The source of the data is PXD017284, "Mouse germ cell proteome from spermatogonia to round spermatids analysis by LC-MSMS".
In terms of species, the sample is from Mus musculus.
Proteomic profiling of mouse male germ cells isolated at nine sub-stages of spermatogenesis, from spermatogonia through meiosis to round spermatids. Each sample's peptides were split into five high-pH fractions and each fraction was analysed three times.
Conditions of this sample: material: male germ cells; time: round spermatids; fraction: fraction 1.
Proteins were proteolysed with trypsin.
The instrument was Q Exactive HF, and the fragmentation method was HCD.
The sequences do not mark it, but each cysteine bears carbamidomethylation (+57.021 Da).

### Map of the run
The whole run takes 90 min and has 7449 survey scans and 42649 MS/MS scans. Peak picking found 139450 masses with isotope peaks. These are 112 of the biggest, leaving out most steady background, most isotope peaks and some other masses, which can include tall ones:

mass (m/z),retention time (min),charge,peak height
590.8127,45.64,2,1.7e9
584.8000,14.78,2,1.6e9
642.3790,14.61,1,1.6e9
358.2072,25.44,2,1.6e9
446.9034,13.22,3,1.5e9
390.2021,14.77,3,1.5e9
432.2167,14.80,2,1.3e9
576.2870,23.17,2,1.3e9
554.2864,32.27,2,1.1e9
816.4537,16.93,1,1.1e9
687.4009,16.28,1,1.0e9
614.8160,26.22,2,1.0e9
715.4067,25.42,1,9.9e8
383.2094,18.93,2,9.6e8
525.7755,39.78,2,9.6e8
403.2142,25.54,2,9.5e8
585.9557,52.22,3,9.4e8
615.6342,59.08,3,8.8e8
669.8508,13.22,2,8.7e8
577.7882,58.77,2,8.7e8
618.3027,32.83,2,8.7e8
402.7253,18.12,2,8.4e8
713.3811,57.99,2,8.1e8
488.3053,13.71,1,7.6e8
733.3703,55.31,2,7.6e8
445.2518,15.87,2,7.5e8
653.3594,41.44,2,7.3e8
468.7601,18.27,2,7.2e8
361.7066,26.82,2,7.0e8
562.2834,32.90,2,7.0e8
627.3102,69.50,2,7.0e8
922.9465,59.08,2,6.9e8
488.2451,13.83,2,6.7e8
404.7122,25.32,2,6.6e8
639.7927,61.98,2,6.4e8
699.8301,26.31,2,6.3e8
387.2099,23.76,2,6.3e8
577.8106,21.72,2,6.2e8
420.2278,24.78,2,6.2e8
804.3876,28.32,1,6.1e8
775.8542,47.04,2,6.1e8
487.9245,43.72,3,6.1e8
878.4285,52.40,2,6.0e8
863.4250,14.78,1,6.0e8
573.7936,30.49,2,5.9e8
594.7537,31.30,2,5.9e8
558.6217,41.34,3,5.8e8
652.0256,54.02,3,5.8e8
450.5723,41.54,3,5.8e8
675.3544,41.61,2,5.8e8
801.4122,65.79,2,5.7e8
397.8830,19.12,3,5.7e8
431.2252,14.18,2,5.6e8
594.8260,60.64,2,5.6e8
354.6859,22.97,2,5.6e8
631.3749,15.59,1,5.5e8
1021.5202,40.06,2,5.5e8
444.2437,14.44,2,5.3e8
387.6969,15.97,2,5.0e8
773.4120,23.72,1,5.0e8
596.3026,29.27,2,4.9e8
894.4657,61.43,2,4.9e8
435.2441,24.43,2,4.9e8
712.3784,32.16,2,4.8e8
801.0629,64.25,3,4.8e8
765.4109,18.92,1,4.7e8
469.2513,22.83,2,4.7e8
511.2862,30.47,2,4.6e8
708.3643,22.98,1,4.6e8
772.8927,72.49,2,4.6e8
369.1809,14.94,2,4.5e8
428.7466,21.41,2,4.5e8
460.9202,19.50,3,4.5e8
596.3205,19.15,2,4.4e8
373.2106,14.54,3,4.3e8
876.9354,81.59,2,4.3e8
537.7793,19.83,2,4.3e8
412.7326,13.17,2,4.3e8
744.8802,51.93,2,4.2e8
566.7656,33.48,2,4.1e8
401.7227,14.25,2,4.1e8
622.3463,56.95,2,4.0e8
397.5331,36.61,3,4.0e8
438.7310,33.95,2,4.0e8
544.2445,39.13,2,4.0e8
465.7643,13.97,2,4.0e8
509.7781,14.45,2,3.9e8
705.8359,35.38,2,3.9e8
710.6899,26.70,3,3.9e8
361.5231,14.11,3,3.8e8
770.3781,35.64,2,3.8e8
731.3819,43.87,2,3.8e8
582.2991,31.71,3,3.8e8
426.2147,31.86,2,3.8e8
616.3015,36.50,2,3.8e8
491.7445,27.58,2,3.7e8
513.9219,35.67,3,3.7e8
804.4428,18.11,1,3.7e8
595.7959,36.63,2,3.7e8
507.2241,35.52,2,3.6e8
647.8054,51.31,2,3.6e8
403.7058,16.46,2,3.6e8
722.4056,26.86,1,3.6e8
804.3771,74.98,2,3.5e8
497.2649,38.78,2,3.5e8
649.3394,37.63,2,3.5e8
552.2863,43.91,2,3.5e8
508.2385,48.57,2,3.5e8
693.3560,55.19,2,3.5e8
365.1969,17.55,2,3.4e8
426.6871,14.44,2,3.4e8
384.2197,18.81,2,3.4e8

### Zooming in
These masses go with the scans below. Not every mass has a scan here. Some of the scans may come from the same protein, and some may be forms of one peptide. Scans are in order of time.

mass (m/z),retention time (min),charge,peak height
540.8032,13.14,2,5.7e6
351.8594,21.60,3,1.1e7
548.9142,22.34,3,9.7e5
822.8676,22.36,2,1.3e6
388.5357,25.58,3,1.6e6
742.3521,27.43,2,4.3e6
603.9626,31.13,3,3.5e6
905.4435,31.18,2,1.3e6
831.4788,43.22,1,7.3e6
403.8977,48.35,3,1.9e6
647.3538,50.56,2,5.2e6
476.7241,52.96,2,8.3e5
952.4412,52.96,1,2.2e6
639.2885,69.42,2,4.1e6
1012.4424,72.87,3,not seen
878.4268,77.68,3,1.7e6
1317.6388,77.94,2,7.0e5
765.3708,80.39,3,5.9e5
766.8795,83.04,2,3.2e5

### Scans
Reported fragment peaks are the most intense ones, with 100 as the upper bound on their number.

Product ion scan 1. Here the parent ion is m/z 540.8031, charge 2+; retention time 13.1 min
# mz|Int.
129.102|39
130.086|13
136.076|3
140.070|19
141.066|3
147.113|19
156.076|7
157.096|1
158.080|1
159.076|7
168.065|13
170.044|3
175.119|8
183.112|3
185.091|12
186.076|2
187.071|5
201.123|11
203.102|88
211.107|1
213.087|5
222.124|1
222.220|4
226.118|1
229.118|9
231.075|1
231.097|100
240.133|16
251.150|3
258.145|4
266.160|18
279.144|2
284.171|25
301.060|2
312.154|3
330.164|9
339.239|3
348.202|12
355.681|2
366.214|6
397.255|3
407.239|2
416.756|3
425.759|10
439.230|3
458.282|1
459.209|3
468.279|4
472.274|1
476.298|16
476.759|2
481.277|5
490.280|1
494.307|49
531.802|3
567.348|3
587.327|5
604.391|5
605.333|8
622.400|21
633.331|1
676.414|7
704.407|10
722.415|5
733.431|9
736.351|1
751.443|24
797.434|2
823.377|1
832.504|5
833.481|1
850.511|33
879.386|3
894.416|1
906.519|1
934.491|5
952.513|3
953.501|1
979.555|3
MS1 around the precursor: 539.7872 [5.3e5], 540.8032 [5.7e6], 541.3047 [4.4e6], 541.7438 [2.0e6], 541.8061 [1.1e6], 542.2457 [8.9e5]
Putative peptide: TEVEKPLHK [99%]
Source protein: Decapping nuclease (Dxo, G3UX82)
Fragment ions: 147.113 = y1 | 284.171 = y2 | 397.255 = y3 | 494.307 = y4 | 622.400 = y5 | 751.443 = y6 | 850.511 = y7 | 425.759 = y7(2+) | 979.555 = y8 | 490.280 = y8(2+) | 231.097 = b2 | 330.164 = b3 | 459.209 = b4 | 797.434 = b7 | 934.491 = b8 | 129.102 = y1-H2O | 130.086 = y1-NH3 | 266.160 = y2-H2O | 476.298 = y4-H2O | 733.431 = y6-H2O | 832.504 = y7-H2O | 833.481 = y7-NH3 | 416.756 = y7-H2O(2+) | 481.277 = y8-H2O(2+) | 213.087 = b2-H2O | 312.154 = b3-H2O | 203.102 = a2 | 531.802 = p-H2O(2+) | 201.123 = int(EV-CO) | 211.107 = int(EV-H2O) | 229.118 = int(EV) | 240.133 = int(EK-H2O) | 251.150 = int(LH) | 258.145 = int(EK) | 339.239 = int(KPL) | 348.202 = int(PLH) | 468.279 = int(EKPL)

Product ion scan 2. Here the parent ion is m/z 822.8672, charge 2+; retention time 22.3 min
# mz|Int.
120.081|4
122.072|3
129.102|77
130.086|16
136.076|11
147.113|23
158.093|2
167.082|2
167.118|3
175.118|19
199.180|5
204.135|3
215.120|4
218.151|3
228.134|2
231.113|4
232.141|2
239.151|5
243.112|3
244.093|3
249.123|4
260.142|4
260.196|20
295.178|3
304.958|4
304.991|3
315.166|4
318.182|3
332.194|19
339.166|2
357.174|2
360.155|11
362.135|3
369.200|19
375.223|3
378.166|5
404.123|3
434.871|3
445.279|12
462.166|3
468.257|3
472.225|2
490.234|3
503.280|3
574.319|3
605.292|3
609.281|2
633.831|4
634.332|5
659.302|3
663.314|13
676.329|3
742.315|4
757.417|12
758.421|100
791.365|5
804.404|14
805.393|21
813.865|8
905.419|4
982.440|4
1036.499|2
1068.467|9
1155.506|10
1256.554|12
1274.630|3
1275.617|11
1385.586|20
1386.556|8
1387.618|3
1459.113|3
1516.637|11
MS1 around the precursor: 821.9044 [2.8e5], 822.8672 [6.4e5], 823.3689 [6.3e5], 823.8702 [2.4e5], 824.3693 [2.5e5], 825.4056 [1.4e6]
Putative peptide: KMETSYNQCQDLK [99%]
Source protein: CAP-Gly domain-containing linker protein 1 (Clip1, Q922J3)
Fragment ions: 147.113 = y1 | 260.196 = y2 | 375.223 = y3 | 503.280 = y4 | 663.314 = y5 | 791.365 = y6 | 905.419 = y7 | 1068.467 = y8 | 1155.506 = y9 | 1256.554 = y10 | 1385.586 = y11 | 1516.637 = y12 | 260.142 = b2 | 490.234 = b4 | 129.102 = y1-H2O | 130.086 = y1-NH3 | 472.225 = b4-H2O | 813.865 = p-H2O(2+) | 357.174 = int(QDL) | 362.135 = int(MET) | 404.123 = int(CQD) | 136.076 = imm. Y

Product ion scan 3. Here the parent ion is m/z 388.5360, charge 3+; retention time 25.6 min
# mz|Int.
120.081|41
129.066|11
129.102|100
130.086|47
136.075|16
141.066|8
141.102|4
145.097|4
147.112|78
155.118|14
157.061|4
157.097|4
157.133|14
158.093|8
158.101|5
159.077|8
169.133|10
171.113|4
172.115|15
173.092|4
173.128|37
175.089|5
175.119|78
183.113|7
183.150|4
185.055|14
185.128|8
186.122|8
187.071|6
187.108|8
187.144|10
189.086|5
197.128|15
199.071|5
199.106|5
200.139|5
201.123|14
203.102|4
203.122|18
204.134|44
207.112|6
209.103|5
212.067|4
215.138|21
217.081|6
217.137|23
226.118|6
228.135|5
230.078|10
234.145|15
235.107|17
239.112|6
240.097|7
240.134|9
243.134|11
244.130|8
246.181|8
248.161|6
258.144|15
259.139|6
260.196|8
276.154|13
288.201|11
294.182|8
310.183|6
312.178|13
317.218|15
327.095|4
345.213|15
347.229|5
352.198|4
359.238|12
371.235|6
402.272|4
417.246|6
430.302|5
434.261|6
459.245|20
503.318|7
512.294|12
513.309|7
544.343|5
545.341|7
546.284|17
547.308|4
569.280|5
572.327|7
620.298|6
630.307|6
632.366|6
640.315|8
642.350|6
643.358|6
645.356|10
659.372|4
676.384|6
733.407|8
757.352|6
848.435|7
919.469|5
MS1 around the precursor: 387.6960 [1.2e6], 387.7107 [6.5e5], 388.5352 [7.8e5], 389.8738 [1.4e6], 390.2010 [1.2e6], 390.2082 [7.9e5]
Putative peptide: MLADTEDKLK [99%]
Source protein: CAP-Gly domain-containing linker protein 1 (Clip1, Q922J3)
Fragment ions: 147.112 = y1 | 260.196 = y2 | 503.318 = y4 | 632.366 = y5 | 733.407 = y6 | 848.435 = y7 | 919.469 = y8 | 129.102 = y1-H2O | 130.086 = y1-NH3 | 217.137 = a2

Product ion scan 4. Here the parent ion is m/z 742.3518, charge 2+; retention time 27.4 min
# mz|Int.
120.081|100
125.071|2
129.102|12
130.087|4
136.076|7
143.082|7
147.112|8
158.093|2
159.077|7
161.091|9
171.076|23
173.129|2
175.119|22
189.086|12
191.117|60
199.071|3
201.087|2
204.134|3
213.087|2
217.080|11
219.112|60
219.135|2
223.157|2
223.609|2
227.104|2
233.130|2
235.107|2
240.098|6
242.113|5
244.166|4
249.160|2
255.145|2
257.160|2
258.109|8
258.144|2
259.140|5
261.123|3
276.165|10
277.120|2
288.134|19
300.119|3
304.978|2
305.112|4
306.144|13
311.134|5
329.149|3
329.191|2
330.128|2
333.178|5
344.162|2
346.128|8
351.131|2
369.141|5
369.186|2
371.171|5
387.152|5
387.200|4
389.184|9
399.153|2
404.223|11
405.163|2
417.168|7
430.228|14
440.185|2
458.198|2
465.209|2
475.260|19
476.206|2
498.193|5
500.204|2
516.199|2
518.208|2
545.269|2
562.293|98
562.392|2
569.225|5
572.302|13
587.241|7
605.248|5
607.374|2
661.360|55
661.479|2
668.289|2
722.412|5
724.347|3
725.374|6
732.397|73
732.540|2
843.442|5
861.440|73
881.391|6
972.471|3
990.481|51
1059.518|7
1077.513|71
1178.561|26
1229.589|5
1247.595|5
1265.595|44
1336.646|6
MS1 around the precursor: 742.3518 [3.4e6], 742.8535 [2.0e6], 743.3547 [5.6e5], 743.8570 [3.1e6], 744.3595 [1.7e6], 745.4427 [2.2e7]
Putative peptide: FASTSEEAVSAQTR [99%]
Source protein: CAP-Gly domain-containing linker protein 1 (Clip1, Q922J3)
Fragment ions: 175.119 = y1 | 276.165 = y2 | 404.223 = y3 | 475.260 = y4 | 562.293 = y5 | 661.360 = y6 | 732.397 = y7 | 861.440 = y8 | 990.481 = y9 | 1077.513 = y10 | 1178.561 = y11 | 1265.595 = y12 | 219.112 = b2 | 306.144 = b3 | 158.093 = y1-NH3 | 259.140 = y2-NH3 | 387.200 = y3-NH3 | 545.269 = y5-NH3 | 972.471 = y9-H2O | 288.134 = b3-H2O | 389.184 = b4-H2O | 605.248 = b6-H2O | 191.117 = a2 | 159.077 = int(AS) | 161.091 = int(ST-CO) | 171.076 = int(ST-H2O) | 189.086 = int(ST) | 199.071 = int(SE-H2O) | 201.087 = int(EA) | 217.080 = int(SE) | 258.144 = int(AVS) | 330.128 = int(EEA) | 405.163 = int(STSE) | 120.081 = imm. F

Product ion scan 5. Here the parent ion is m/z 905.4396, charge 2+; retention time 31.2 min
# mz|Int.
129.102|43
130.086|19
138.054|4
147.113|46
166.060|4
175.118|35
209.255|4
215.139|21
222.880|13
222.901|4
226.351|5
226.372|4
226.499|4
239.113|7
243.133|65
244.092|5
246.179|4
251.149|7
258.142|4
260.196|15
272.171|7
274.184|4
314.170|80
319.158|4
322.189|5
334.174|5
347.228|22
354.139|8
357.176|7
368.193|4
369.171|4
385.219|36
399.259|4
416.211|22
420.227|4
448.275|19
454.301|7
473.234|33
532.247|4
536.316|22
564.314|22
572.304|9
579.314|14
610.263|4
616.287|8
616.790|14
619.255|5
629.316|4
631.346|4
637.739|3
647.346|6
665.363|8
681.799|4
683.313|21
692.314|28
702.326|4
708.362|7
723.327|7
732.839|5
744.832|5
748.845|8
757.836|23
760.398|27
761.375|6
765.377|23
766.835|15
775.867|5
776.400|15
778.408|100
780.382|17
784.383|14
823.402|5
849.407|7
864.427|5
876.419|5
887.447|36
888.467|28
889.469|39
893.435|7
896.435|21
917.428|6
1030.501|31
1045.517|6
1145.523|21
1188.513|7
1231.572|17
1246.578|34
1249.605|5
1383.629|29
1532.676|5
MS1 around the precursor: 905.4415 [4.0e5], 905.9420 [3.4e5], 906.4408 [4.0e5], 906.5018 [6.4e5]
Putative peptide: LEAIHTDHQGEMTSLK [99%]
Source protein: CAP-Gly domain-containing linker protein 1 (Clip1, Q922J3)
Fragment ions: 147.113 = y1 | 260.196 = y2 | 347.228 = y3 | 448.275 = y4 | 579.314 = y5 | 708.362 = y6 | 765.377 = y7 | 893.435 = y8 | 1030.501 = y9 | 1145.523 = y10 | 1246.578 = y11 | 1383.629 = y12 | 692.314 = y12(2+) | 784.383 = y14(2+) | 243.133 = b2 | 314.170 = b3 | 564.314 = b5 | 665.363 = b6 | 780.382 = b7 | 1045.517 = b9 | 1231.572 = b11 | 616.287 = b11(2+) | 681.799 = b12(2+) | 129.102 = y1-H2O | 130.086 = y1-NH3 | 876.419 = y8-NH3 | 683.313 = y12-H2O(2+) | 775.867 = y14-NH3(2+) | 647.346 = b6-H2O | 723.327 = b13-H2O(2+) | 1532.676 = b14-H2O | 766.835 = b14-H2O(2+) | 215.139 = a2 | 536.316 = a5 | 896.435 = p-H2O(2+) | 239.113 = int(HT) | 251.149 = int(IH) | 322.189 = int(AIH) | 354.139 = int(HTD)

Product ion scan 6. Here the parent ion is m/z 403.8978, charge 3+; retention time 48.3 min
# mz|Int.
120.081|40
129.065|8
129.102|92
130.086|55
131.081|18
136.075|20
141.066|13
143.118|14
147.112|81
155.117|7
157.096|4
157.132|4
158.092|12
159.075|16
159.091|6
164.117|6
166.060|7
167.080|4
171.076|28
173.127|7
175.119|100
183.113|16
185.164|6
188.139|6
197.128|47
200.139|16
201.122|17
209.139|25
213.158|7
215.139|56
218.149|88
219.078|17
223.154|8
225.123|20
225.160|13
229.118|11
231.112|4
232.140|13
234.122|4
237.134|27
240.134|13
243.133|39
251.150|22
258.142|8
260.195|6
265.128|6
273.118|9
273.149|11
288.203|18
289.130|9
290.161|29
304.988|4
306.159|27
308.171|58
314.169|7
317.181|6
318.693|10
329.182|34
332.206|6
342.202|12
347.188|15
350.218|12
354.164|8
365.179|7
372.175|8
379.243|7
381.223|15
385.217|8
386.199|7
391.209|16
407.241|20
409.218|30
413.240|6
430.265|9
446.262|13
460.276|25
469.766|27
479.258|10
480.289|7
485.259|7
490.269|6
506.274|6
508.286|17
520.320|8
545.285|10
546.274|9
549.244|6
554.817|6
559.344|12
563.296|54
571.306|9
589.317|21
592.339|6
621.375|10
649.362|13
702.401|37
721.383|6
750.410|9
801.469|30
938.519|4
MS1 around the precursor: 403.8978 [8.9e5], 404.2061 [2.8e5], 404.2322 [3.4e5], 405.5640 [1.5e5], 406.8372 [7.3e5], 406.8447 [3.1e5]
Putative peptide: TGLHVLELEAK [99%]
Source protein: a variant or close relative of CAP-Gly domain-containing linker protein 1 (Clip1, Q922J3)
Fragment ions: 147.112 = y1 | 218.149 = y2 | 347.188 = y3 | 460.276 = y4 | 589.317 = y5 | 702.401 = y6 | 801.469 = y7 | 938.519 = y8 | 469.766 = y8(2+) | 554.817 = y10(2+) | 159.075 = b2 | 409.218 = b4 | 508.286 = b5 | 621.375 = b6 | 750.410 = b7 | 129.102 = y1-H2O | 130.086 = y1-NH3 | 200.139 = y2-H2O | 201.122 = y2-NH3 | 329.182 = y3-H2O | 571.306 = y5-H2O | 141.066 = b2-H2O | 391.209 = b4-H2O | 490.269 = b5-H2O | 131.081 = a2 | 381.223 = a4 | 480.289 = a5 | 308.171 = int(GLH) | 314.169 = int(LEA) | 342.202 = int(VLE) | 350.218 = int(LHV) | 354.164 = int(ELE-H2O) | 372.175 = int(ELE) | 407.241 = int(GLHV) | 479.258 = int(HVLE) | 485.259 = int(LELE)

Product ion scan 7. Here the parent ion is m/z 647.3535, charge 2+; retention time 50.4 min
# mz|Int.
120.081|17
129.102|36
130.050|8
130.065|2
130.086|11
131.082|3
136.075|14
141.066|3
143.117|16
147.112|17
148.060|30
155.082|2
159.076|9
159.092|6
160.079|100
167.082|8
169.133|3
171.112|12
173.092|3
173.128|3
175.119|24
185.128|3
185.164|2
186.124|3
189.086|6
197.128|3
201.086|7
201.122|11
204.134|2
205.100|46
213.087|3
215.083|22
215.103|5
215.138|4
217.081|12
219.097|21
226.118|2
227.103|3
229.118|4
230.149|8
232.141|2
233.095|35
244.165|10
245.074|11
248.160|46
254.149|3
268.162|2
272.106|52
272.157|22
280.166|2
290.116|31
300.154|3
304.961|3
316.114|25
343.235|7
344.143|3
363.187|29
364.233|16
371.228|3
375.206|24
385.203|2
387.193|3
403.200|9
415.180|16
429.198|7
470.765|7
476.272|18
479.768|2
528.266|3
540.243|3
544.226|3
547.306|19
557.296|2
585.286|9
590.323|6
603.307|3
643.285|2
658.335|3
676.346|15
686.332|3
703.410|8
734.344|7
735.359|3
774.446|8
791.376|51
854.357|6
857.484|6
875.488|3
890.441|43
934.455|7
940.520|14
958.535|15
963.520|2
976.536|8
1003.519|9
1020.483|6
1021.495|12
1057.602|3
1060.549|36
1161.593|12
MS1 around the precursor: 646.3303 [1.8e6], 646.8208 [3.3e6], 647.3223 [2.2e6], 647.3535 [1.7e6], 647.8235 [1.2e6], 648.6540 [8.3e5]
Putative peptide: LLHPELATTVAE [90%]
Source protein: Protein LIAT1 (Liat1, Q810M6)
Fragment ions: 148.060 = y1 | 219.097 = y2 | 364.233 = b3 | 590.323 = b5 | 703.410 = b6 | 774.446 = b7 | 875.488 = b8 | 976.536 = b9 | 130.050 = y1-H2O | 201.086 = y2-H2O | 300.154 = y3-H2O | 857.484 = b8-H2O | 958.535 = b9-H2O | 479.768 = b9-H2O(2+) | 1057.602 = b10-H2O

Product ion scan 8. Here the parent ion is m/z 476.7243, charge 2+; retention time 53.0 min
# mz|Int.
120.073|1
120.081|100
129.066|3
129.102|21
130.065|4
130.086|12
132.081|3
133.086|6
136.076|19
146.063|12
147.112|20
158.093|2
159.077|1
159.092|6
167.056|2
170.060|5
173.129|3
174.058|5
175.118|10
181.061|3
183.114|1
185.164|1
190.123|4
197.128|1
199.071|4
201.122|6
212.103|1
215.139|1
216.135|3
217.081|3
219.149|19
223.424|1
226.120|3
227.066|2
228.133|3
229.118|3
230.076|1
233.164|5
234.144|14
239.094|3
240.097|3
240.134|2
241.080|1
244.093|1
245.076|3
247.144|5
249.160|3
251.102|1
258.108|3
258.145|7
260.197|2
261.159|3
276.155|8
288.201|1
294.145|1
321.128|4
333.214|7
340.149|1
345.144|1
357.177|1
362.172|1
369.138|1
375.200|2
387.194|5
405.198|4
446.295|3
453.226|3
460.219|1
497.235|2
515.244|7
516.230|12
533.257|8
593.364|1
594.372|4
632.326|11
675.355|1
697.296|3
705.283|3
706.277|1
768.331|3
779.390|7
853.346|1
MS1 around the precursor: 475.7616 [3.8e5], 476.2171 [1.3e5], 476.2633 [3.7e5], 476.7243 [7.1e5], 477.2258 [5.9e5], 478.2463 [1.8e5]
Putative peptide: [+42.0106]-MFVQEEK [99%]
Source protein: Ubiquitin-associated domain-containing protein 1 (Ubac1, Q8VDI7)
Fragment ions: 147.112 = y1 | 276.155 = y2 | 405.198 = y3 | 533.257 = y4 | 632.326 = y5 | 779.390 = y6 | 174.058 = b1 | 321.128 = b2 | 129.102 = y1-H2O | 130.086 = y1-NH3 | 258.145 = y2-H2O | 515.244 = y4-H2O | 516.230 = y4-NH3 | 146.063 = a1 | 219.149 = int(FV-CO) | 228.133 = int(VQ) | 240.097 = int(QE-H2O) | 247.144 = int(FV) | 258.108 = int(QE) | 357.177 = int(VQE) | 375.200 = int(FVQ) | 120.081 = imm. F

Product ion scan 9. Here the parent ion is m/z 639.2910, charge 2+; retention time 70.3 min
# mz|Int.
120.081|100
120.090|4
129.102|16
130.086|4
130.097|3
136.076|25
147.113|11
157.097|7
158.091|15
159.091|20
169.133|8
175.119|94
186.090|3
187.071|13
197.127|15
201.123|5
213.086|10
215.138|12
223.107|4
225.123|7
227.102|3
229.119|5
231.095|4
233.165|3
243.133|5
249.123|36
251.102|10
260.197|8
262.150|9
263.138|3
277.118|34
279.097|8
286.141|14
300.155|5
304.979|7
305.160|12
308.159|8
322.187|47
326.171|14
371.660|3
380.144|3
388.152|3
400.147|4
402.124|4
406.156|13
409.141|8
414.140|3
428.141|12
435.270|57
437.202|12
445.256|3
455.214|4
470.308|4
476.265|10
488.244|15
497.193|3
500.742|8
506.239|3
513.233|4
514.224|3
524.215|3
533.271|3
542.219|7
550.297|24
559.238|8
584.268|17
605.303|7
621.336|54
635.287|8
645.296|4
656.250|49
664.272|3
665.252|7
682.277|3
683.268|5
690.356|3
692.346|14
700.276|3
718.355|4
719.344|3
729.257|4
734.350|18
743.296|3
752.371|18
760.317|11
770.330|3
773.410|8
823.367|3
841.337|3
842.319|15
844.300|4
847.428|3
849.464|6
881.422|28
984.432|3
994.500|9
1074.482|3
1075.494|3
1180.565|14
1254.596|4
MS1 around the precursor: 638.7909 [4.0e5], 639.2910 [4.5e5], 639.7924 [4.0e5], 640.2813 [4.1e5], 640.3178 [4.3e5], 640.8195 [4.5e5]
Putative peptide: [-17.0265]-QLTEMGFPESR [98%]
Source protein: Ubiquitin-associated domain-containing protein 1 (Ubac1, Q8VDI7)
Fragment ions: 175.119 = y1 | 262.150 = y2 | 488.244 = y4 | 823.367 = y7 | 225.123 = b2 | 326.171 = b3 | 455.214 = b4 | 158.091 = y1-NH3 | 308.159 = b3-H2O | 437.202 = b4-H2O | 197.127 = a2 | 120.081 = imm. F

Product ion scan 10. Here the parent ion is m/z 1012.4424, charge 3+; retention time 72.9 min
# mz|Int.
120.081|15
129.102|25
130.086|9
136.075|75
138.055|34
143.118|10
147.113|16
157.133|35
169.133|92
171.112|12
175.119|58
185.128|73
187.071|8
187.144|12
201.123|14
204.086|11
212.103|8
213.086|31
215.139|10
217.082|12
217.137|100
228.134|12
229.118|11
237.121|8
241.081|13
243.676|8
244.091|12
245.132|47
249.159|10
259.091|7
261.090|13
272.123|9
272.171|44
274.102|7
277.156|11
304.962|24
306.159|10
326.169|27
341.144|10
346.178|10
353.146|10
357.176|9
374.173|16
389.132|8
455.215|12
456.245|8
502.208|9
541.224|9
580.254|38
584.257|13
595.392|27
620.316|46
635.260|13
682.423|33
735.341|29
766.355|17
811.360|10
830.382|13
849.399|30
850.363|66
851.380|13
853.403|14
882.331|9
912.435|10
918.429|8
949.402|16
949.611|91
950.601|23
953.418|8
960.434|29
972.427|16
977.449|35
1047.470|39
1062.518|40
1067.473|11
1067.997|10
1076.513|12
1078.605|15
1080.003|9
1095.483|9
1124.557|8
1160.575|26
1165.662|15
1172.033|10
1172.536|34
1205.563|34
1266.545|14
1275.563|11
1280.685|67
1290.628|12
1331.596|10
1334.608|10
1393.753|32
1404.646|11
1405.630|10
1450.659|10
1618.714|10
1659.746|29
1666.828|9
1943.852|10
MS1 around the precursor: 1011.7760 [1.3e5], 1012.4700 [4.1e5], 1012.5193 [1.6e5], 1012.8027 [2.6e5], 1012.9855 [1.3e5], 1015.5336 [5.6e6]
Putative peptide: unknown

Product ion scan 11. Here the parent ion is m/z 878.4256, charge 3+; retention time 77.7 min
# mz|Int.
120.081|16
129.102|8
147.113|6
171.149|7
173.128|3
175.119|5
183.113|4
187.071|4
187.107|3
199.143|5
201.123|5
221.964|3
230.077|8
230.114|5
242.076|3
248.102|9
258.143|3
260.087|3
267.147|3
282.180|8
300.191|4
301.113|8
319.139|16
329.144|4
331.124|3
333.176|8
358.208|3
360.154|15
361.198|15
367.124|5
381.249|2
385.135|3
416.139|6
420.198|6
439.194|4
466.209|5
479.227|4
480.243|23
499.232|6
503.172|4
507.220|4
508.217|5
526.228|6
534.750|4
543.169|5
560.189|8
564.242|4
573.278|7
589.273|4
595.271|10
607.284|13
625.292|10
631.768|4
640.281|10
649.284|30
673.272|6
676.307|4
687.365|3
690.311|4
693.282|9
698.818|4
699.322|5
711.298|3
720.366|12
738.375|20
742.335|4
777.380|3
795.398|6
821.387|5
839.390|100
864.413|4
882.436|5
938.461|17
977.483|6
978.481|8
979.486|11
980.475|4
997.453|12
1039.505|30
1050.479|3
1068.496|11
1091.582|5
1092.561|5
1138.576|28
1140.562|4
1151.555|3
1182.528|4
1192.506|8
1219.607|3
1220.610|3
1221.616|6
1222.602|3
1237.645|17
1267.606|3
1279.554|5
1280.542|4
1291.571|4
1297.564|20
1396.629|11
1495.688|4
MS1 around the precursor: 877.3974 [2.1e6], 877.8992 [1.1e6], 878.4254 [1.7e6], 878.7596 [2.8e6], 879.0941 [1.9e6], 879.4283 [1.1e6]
Putative peptide: ETAHSVLGSDANDVVVTVPFDFGEK [99%]
Source protein: Heat shock 70 kDa protein 14 (Hspa14, Q99M31)
Fragment ions: 147.113 = y1 | 333.176 = y3 | 480.243 = y4 | 595.271 = y5 | 742.335 = y6 | 839.390 = y7 | 420.198 = y7(2+) | 938.461 = y8 | 1039.505 = y9 | 1138.576 = y10 | 1237.645 = y11 | 439.194 = b4 | 526.228 = b5 | 625.292 = b6 | 738.375 = b7 | 795.398 = b8 | 882.436 = b9 | 997.453 = b10 | 499.232 = b10(2+) | 1068.496 = b11 | 534.750 = b11(2+) | 1182.528 = b12 | 1297.564 = b13 | 649.284 = b13(2+) | 1396.629 = b14 | 698.818 = b14(2+) | 1495.688 = b15 | 129.102 = y1-H2O | 258.143 = y2-H2O | 821.387 = y7-H2O | 1220.610 = y11-NH3 | 508.217 = b5-H2O | 607.284 = b6-H2O | 720.366 = b7-H2O | 777.380 = b8-H2O | 864.413 = b9-H2O | 1050.479 = b11-H2O | 1279.554 = b13-H2O | 1280.542 = b13-NH3 | 640.281 = b13-H2O(2+) | 690.311 = b14-NH3(2+) | 171.149 = int(VV-CO) | 173.128 = int(VT-CO) | 183.113 = int(VT-H2O) | 187.071 = int(DA) | 187.107 = int(SV) | 199.143 = int(VV) | 201.123 = int(VT) | 230.077 = int(ND) | 242.076 = int(GSD-H2O) | 260.087 = int(GSD) | 282.180 = int(SVL-H2O) | 300.191 = int(SVL) | 301.113 = int(DAN) | 329.144 = int(NDV) | 331.124 = int(GSDA) | 360.154 = int(PFD) | 416.139 = int(DAND) | 507.220 = int(PFDF) | 564.242 = int(PFDFG) | 693.282 = int(PFDFGE) | 120.081 = imm. F | 699.322 = b14(2+) isotope

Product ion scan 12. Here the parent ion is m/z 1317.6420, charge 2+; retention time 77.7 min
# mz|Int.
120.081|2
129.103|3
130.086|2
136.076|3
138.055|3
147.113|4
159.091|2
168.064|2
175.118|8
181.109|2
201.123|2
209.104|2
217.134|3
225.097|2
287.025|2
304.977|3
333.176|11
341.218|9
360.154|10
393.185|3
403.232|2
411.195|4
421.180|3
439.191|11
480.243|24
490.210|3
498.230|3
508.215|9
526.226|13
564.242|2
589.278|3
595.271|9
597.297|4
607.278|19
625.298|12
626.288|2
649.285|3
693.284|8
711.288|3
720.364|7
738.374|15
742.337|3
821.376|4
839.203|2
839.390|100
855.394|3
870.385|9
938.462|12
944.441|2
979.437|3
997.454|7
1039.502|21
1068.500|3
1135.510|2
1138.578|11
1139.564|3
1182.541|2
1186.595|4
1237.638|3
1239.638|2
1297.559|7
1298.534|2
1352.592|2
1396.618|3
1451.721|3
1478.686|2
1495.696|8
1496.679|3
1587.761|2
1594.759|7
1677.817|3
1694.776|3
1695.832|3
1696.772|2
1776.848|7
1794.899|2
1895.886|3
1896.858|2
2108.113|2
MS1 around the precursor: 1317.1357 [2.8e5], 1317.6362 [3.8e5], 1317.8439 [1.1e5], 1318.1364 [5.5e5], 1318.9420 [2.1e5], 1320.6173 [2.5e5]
Putative peptide: ETAHSVLGSDANDVVVTVPFDFGEK selected as M+1 [99%]
Source protein: Heat shock 70 kDa protein 14 (Hspa14, Q99M31)
Fragment ions: 147.113 = y1 | 333.176 = y3 | 480.243 = y4 | 595.271 = y5 | 742.337 = y6 | 839.390 = y7 | 938.462 = y8 | 1039.502 = y9 | 1138.578 = y10 | 1237.638 = y11 | 1451.721 = y13 | 1895.886 = y18 | 439.191 = b4 | 526.226 = b5 | 625.298 = b6 | 738.374 = b7 | 997.454 = b10 | 1068.500 = b11 | 1182.541 = b12 | 1297.559 = b13 | 649.285 = b13(2+) | 1396.618 = b14 | 1495.696 = b15 | 1594.759 = b16 | 1695.832 = b17 | 1794.899 = b18 | 129.103 = y1-H2O | 130.086 = y1-NH3 | 821.376 = y7-H2O | 421.180 = b4-H2O | 508.215 = b5-H2O | 607.278 = b6-H2O | 720.364 = b7-H2O | 979.437 = b10-H2O | 1478.686 = b15-NH3 | 1677.817 = b17-H2O | 1776.848 = b18-H2O | 411.195 = a4 | 498.230 = a5 | 597.297 = a6 | 181.109 = int(AH-CO) | 201.123 = int(VT) | 209.104 = int(AH) | 225.097 = int(HS) | 360.154 = int(PFD) | 564.242 = int(PFDFG) | 693.284 = int(PFDFGE) | 120.081 = imm. F

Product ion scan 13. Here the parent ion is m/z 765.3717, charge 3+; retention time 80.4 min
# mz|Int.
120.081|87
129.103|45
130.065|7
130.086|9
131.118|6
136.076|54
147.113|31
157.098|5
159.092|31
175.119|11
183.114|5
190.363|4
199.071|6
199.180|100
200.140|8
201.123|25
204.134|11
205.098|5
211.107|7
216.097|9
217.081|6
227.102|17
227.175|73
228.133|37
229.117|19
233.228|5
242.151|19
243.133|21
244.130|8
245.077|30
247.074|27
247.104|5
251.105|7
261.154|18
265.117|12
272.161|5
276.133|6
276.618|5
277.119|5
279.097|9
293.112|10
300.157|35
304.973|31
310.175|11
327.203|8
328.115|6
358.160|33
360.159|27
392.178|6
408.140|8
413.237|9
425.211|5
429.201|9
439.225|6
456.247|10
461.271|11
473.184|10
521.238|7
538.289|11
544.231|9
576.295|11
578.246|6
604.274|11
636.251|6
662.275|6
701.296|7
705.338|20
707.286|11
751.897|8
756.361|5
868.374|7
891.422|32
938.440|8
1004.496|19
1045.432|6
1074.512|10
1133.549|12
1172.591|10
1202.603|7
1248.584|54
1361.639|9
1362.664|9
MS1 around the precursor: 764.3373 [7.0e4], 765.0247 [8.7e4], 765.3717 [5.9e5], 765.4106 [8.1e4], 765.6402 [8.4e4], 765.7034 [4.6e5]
Putative peptide: ILADLEDYLN[+0.9840]ELWEDKEGK [99%]
Source protein: Eukaryotic translation initiation factor 3 subunit C (Eif3c, Q8R1B4)
Fragment ions: 147.113 = y1 | 204.134 = y2 | 461.271 = y4 | 576.295 = y5 | 705.338 = y6 | 891.422 = y7 | 1004.496 = y8 | 1133.549 = y9 | 1248.584 = y10 | 1361.639 = y11 | 227.175 = b2 | 413.237 = b4 | 1074.512 = b18(2+) | 129.103 = y1-H2O | 130.086 = y1-NH3 | 199.180 = a2 | 300.157 = int(LAD) | 358.160 = int(DLE) | 392.178 = int(DYL) | 408.140 = int(EDY) | 429.201 = int(ADLE) | 473.184 = int(DLED) | 136.076 = imm. Y | 159.092 = imm. W

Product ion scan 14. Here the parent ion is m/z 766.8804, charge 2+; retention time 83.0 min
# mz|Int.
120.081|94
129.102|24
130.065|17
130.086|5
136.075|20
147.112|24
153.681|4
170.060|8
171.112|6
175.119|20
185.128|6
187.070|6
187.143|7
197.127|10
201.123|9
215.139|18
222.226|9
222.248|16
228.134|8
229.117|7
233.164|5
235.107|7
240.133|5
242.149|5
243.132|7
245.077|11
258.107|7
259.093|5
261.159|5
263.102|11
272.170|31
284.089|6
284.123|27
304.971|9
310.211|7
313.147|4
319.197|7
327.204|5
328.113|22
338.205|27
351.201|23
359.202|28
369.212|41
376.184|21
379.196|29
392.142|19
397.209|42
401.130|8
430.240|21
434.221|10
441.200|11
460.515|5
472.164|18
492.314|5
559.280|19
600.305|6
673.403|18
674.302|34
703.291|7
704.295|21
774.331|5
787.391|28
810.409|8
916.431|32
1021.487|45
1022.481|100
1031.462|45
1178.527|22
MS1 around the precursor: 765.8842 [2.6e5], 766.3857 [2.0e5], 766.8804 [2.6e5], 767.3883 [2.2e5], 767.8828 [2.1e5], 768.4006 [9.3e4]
Putative peptide: QLIFDELDEASPR [99%]
Source protein: Cytosolic carboxypeptidase 2 (Agbl2, Q8CDK2)
Fragment ions: 175.119 = y1 | 272.170 = y2 | 359.202 = y3 | 430.240 = y4 | 559.280 = y5 | 674.302 = y6 | 787.391 = y7 | 916.431 = y8 | 1031.462 = y9 | 1178.527 = y10 | 242.149 = b2 | 338.205 = b3-NH3 | 600.305 = b5-NH3 | 376.184 = int(IFD) | 392.142 = int(FDE) | 120.081 = imm. F

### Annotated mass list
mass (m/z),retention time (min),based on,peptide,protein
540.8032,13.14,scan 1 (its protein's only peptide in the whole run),TEVEKPLHK,Dxo (rests on one peptide)
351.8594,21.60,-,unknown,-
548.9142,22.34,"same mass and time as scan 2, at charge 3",KMETSYNQCQDLK,Clip1
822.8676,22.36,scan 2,KMETSYNQCQDLK,Clip1
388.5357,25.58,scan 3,MLADTEDKLK,Clip1
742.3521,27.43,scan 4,FASTSEEAVSAQTR,Clip1
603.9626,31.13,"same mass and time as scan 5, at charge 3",LEAIHTDHQGEMTSLK,Clip1
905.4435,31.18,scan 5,LEAIHTDHQGEMTSLK,Clip1
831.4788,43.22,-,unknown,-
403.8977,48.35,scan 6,TGLHVLELEAK,a variant or close relative of Clip1
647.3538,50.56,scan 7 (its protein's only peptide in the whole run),LLHPELATTVAE,Liat1 (rests on one peptide)
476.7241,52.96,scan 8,[+42.0106]-MFVQEEK,Ubac1
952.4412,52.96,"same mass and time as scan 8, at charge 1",[+42.0106]-MFVQEEK,Ubac1
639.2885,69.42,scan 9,[-17.0265]-QLTEMGFPESR,Ubac1
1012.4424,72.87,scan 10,unknown,-
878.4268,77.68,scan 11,ETAHSVLGSDANDVVVTVPFDFGEK,Hspa14
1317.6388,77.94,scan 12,ETAHSVLGSDANDVVVTVPFDFGEK selected as M+1,Hspa14
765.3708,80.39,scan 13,ILADLEDYLN[+0.9840]ELWEDKEGK,Eif3c
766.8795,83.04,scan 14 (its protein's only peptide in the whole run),QLIFDELDEASPR,Agbl2 (rests on one peptide)

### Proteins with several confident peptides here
- Scans 2, 3, 4, 5 and 6: 5 peptides of CAP-Gly domain-containing linker protein 1 (Clip1, Q922J3) or of its close relatives.
- Scans 8 and 9: 2 peptides of Ubiquitin-associated domain-containing protein 1 (Ubac1, Q8VDI7). These scans cover residues 1-7 and 199-209 of its 409 residues.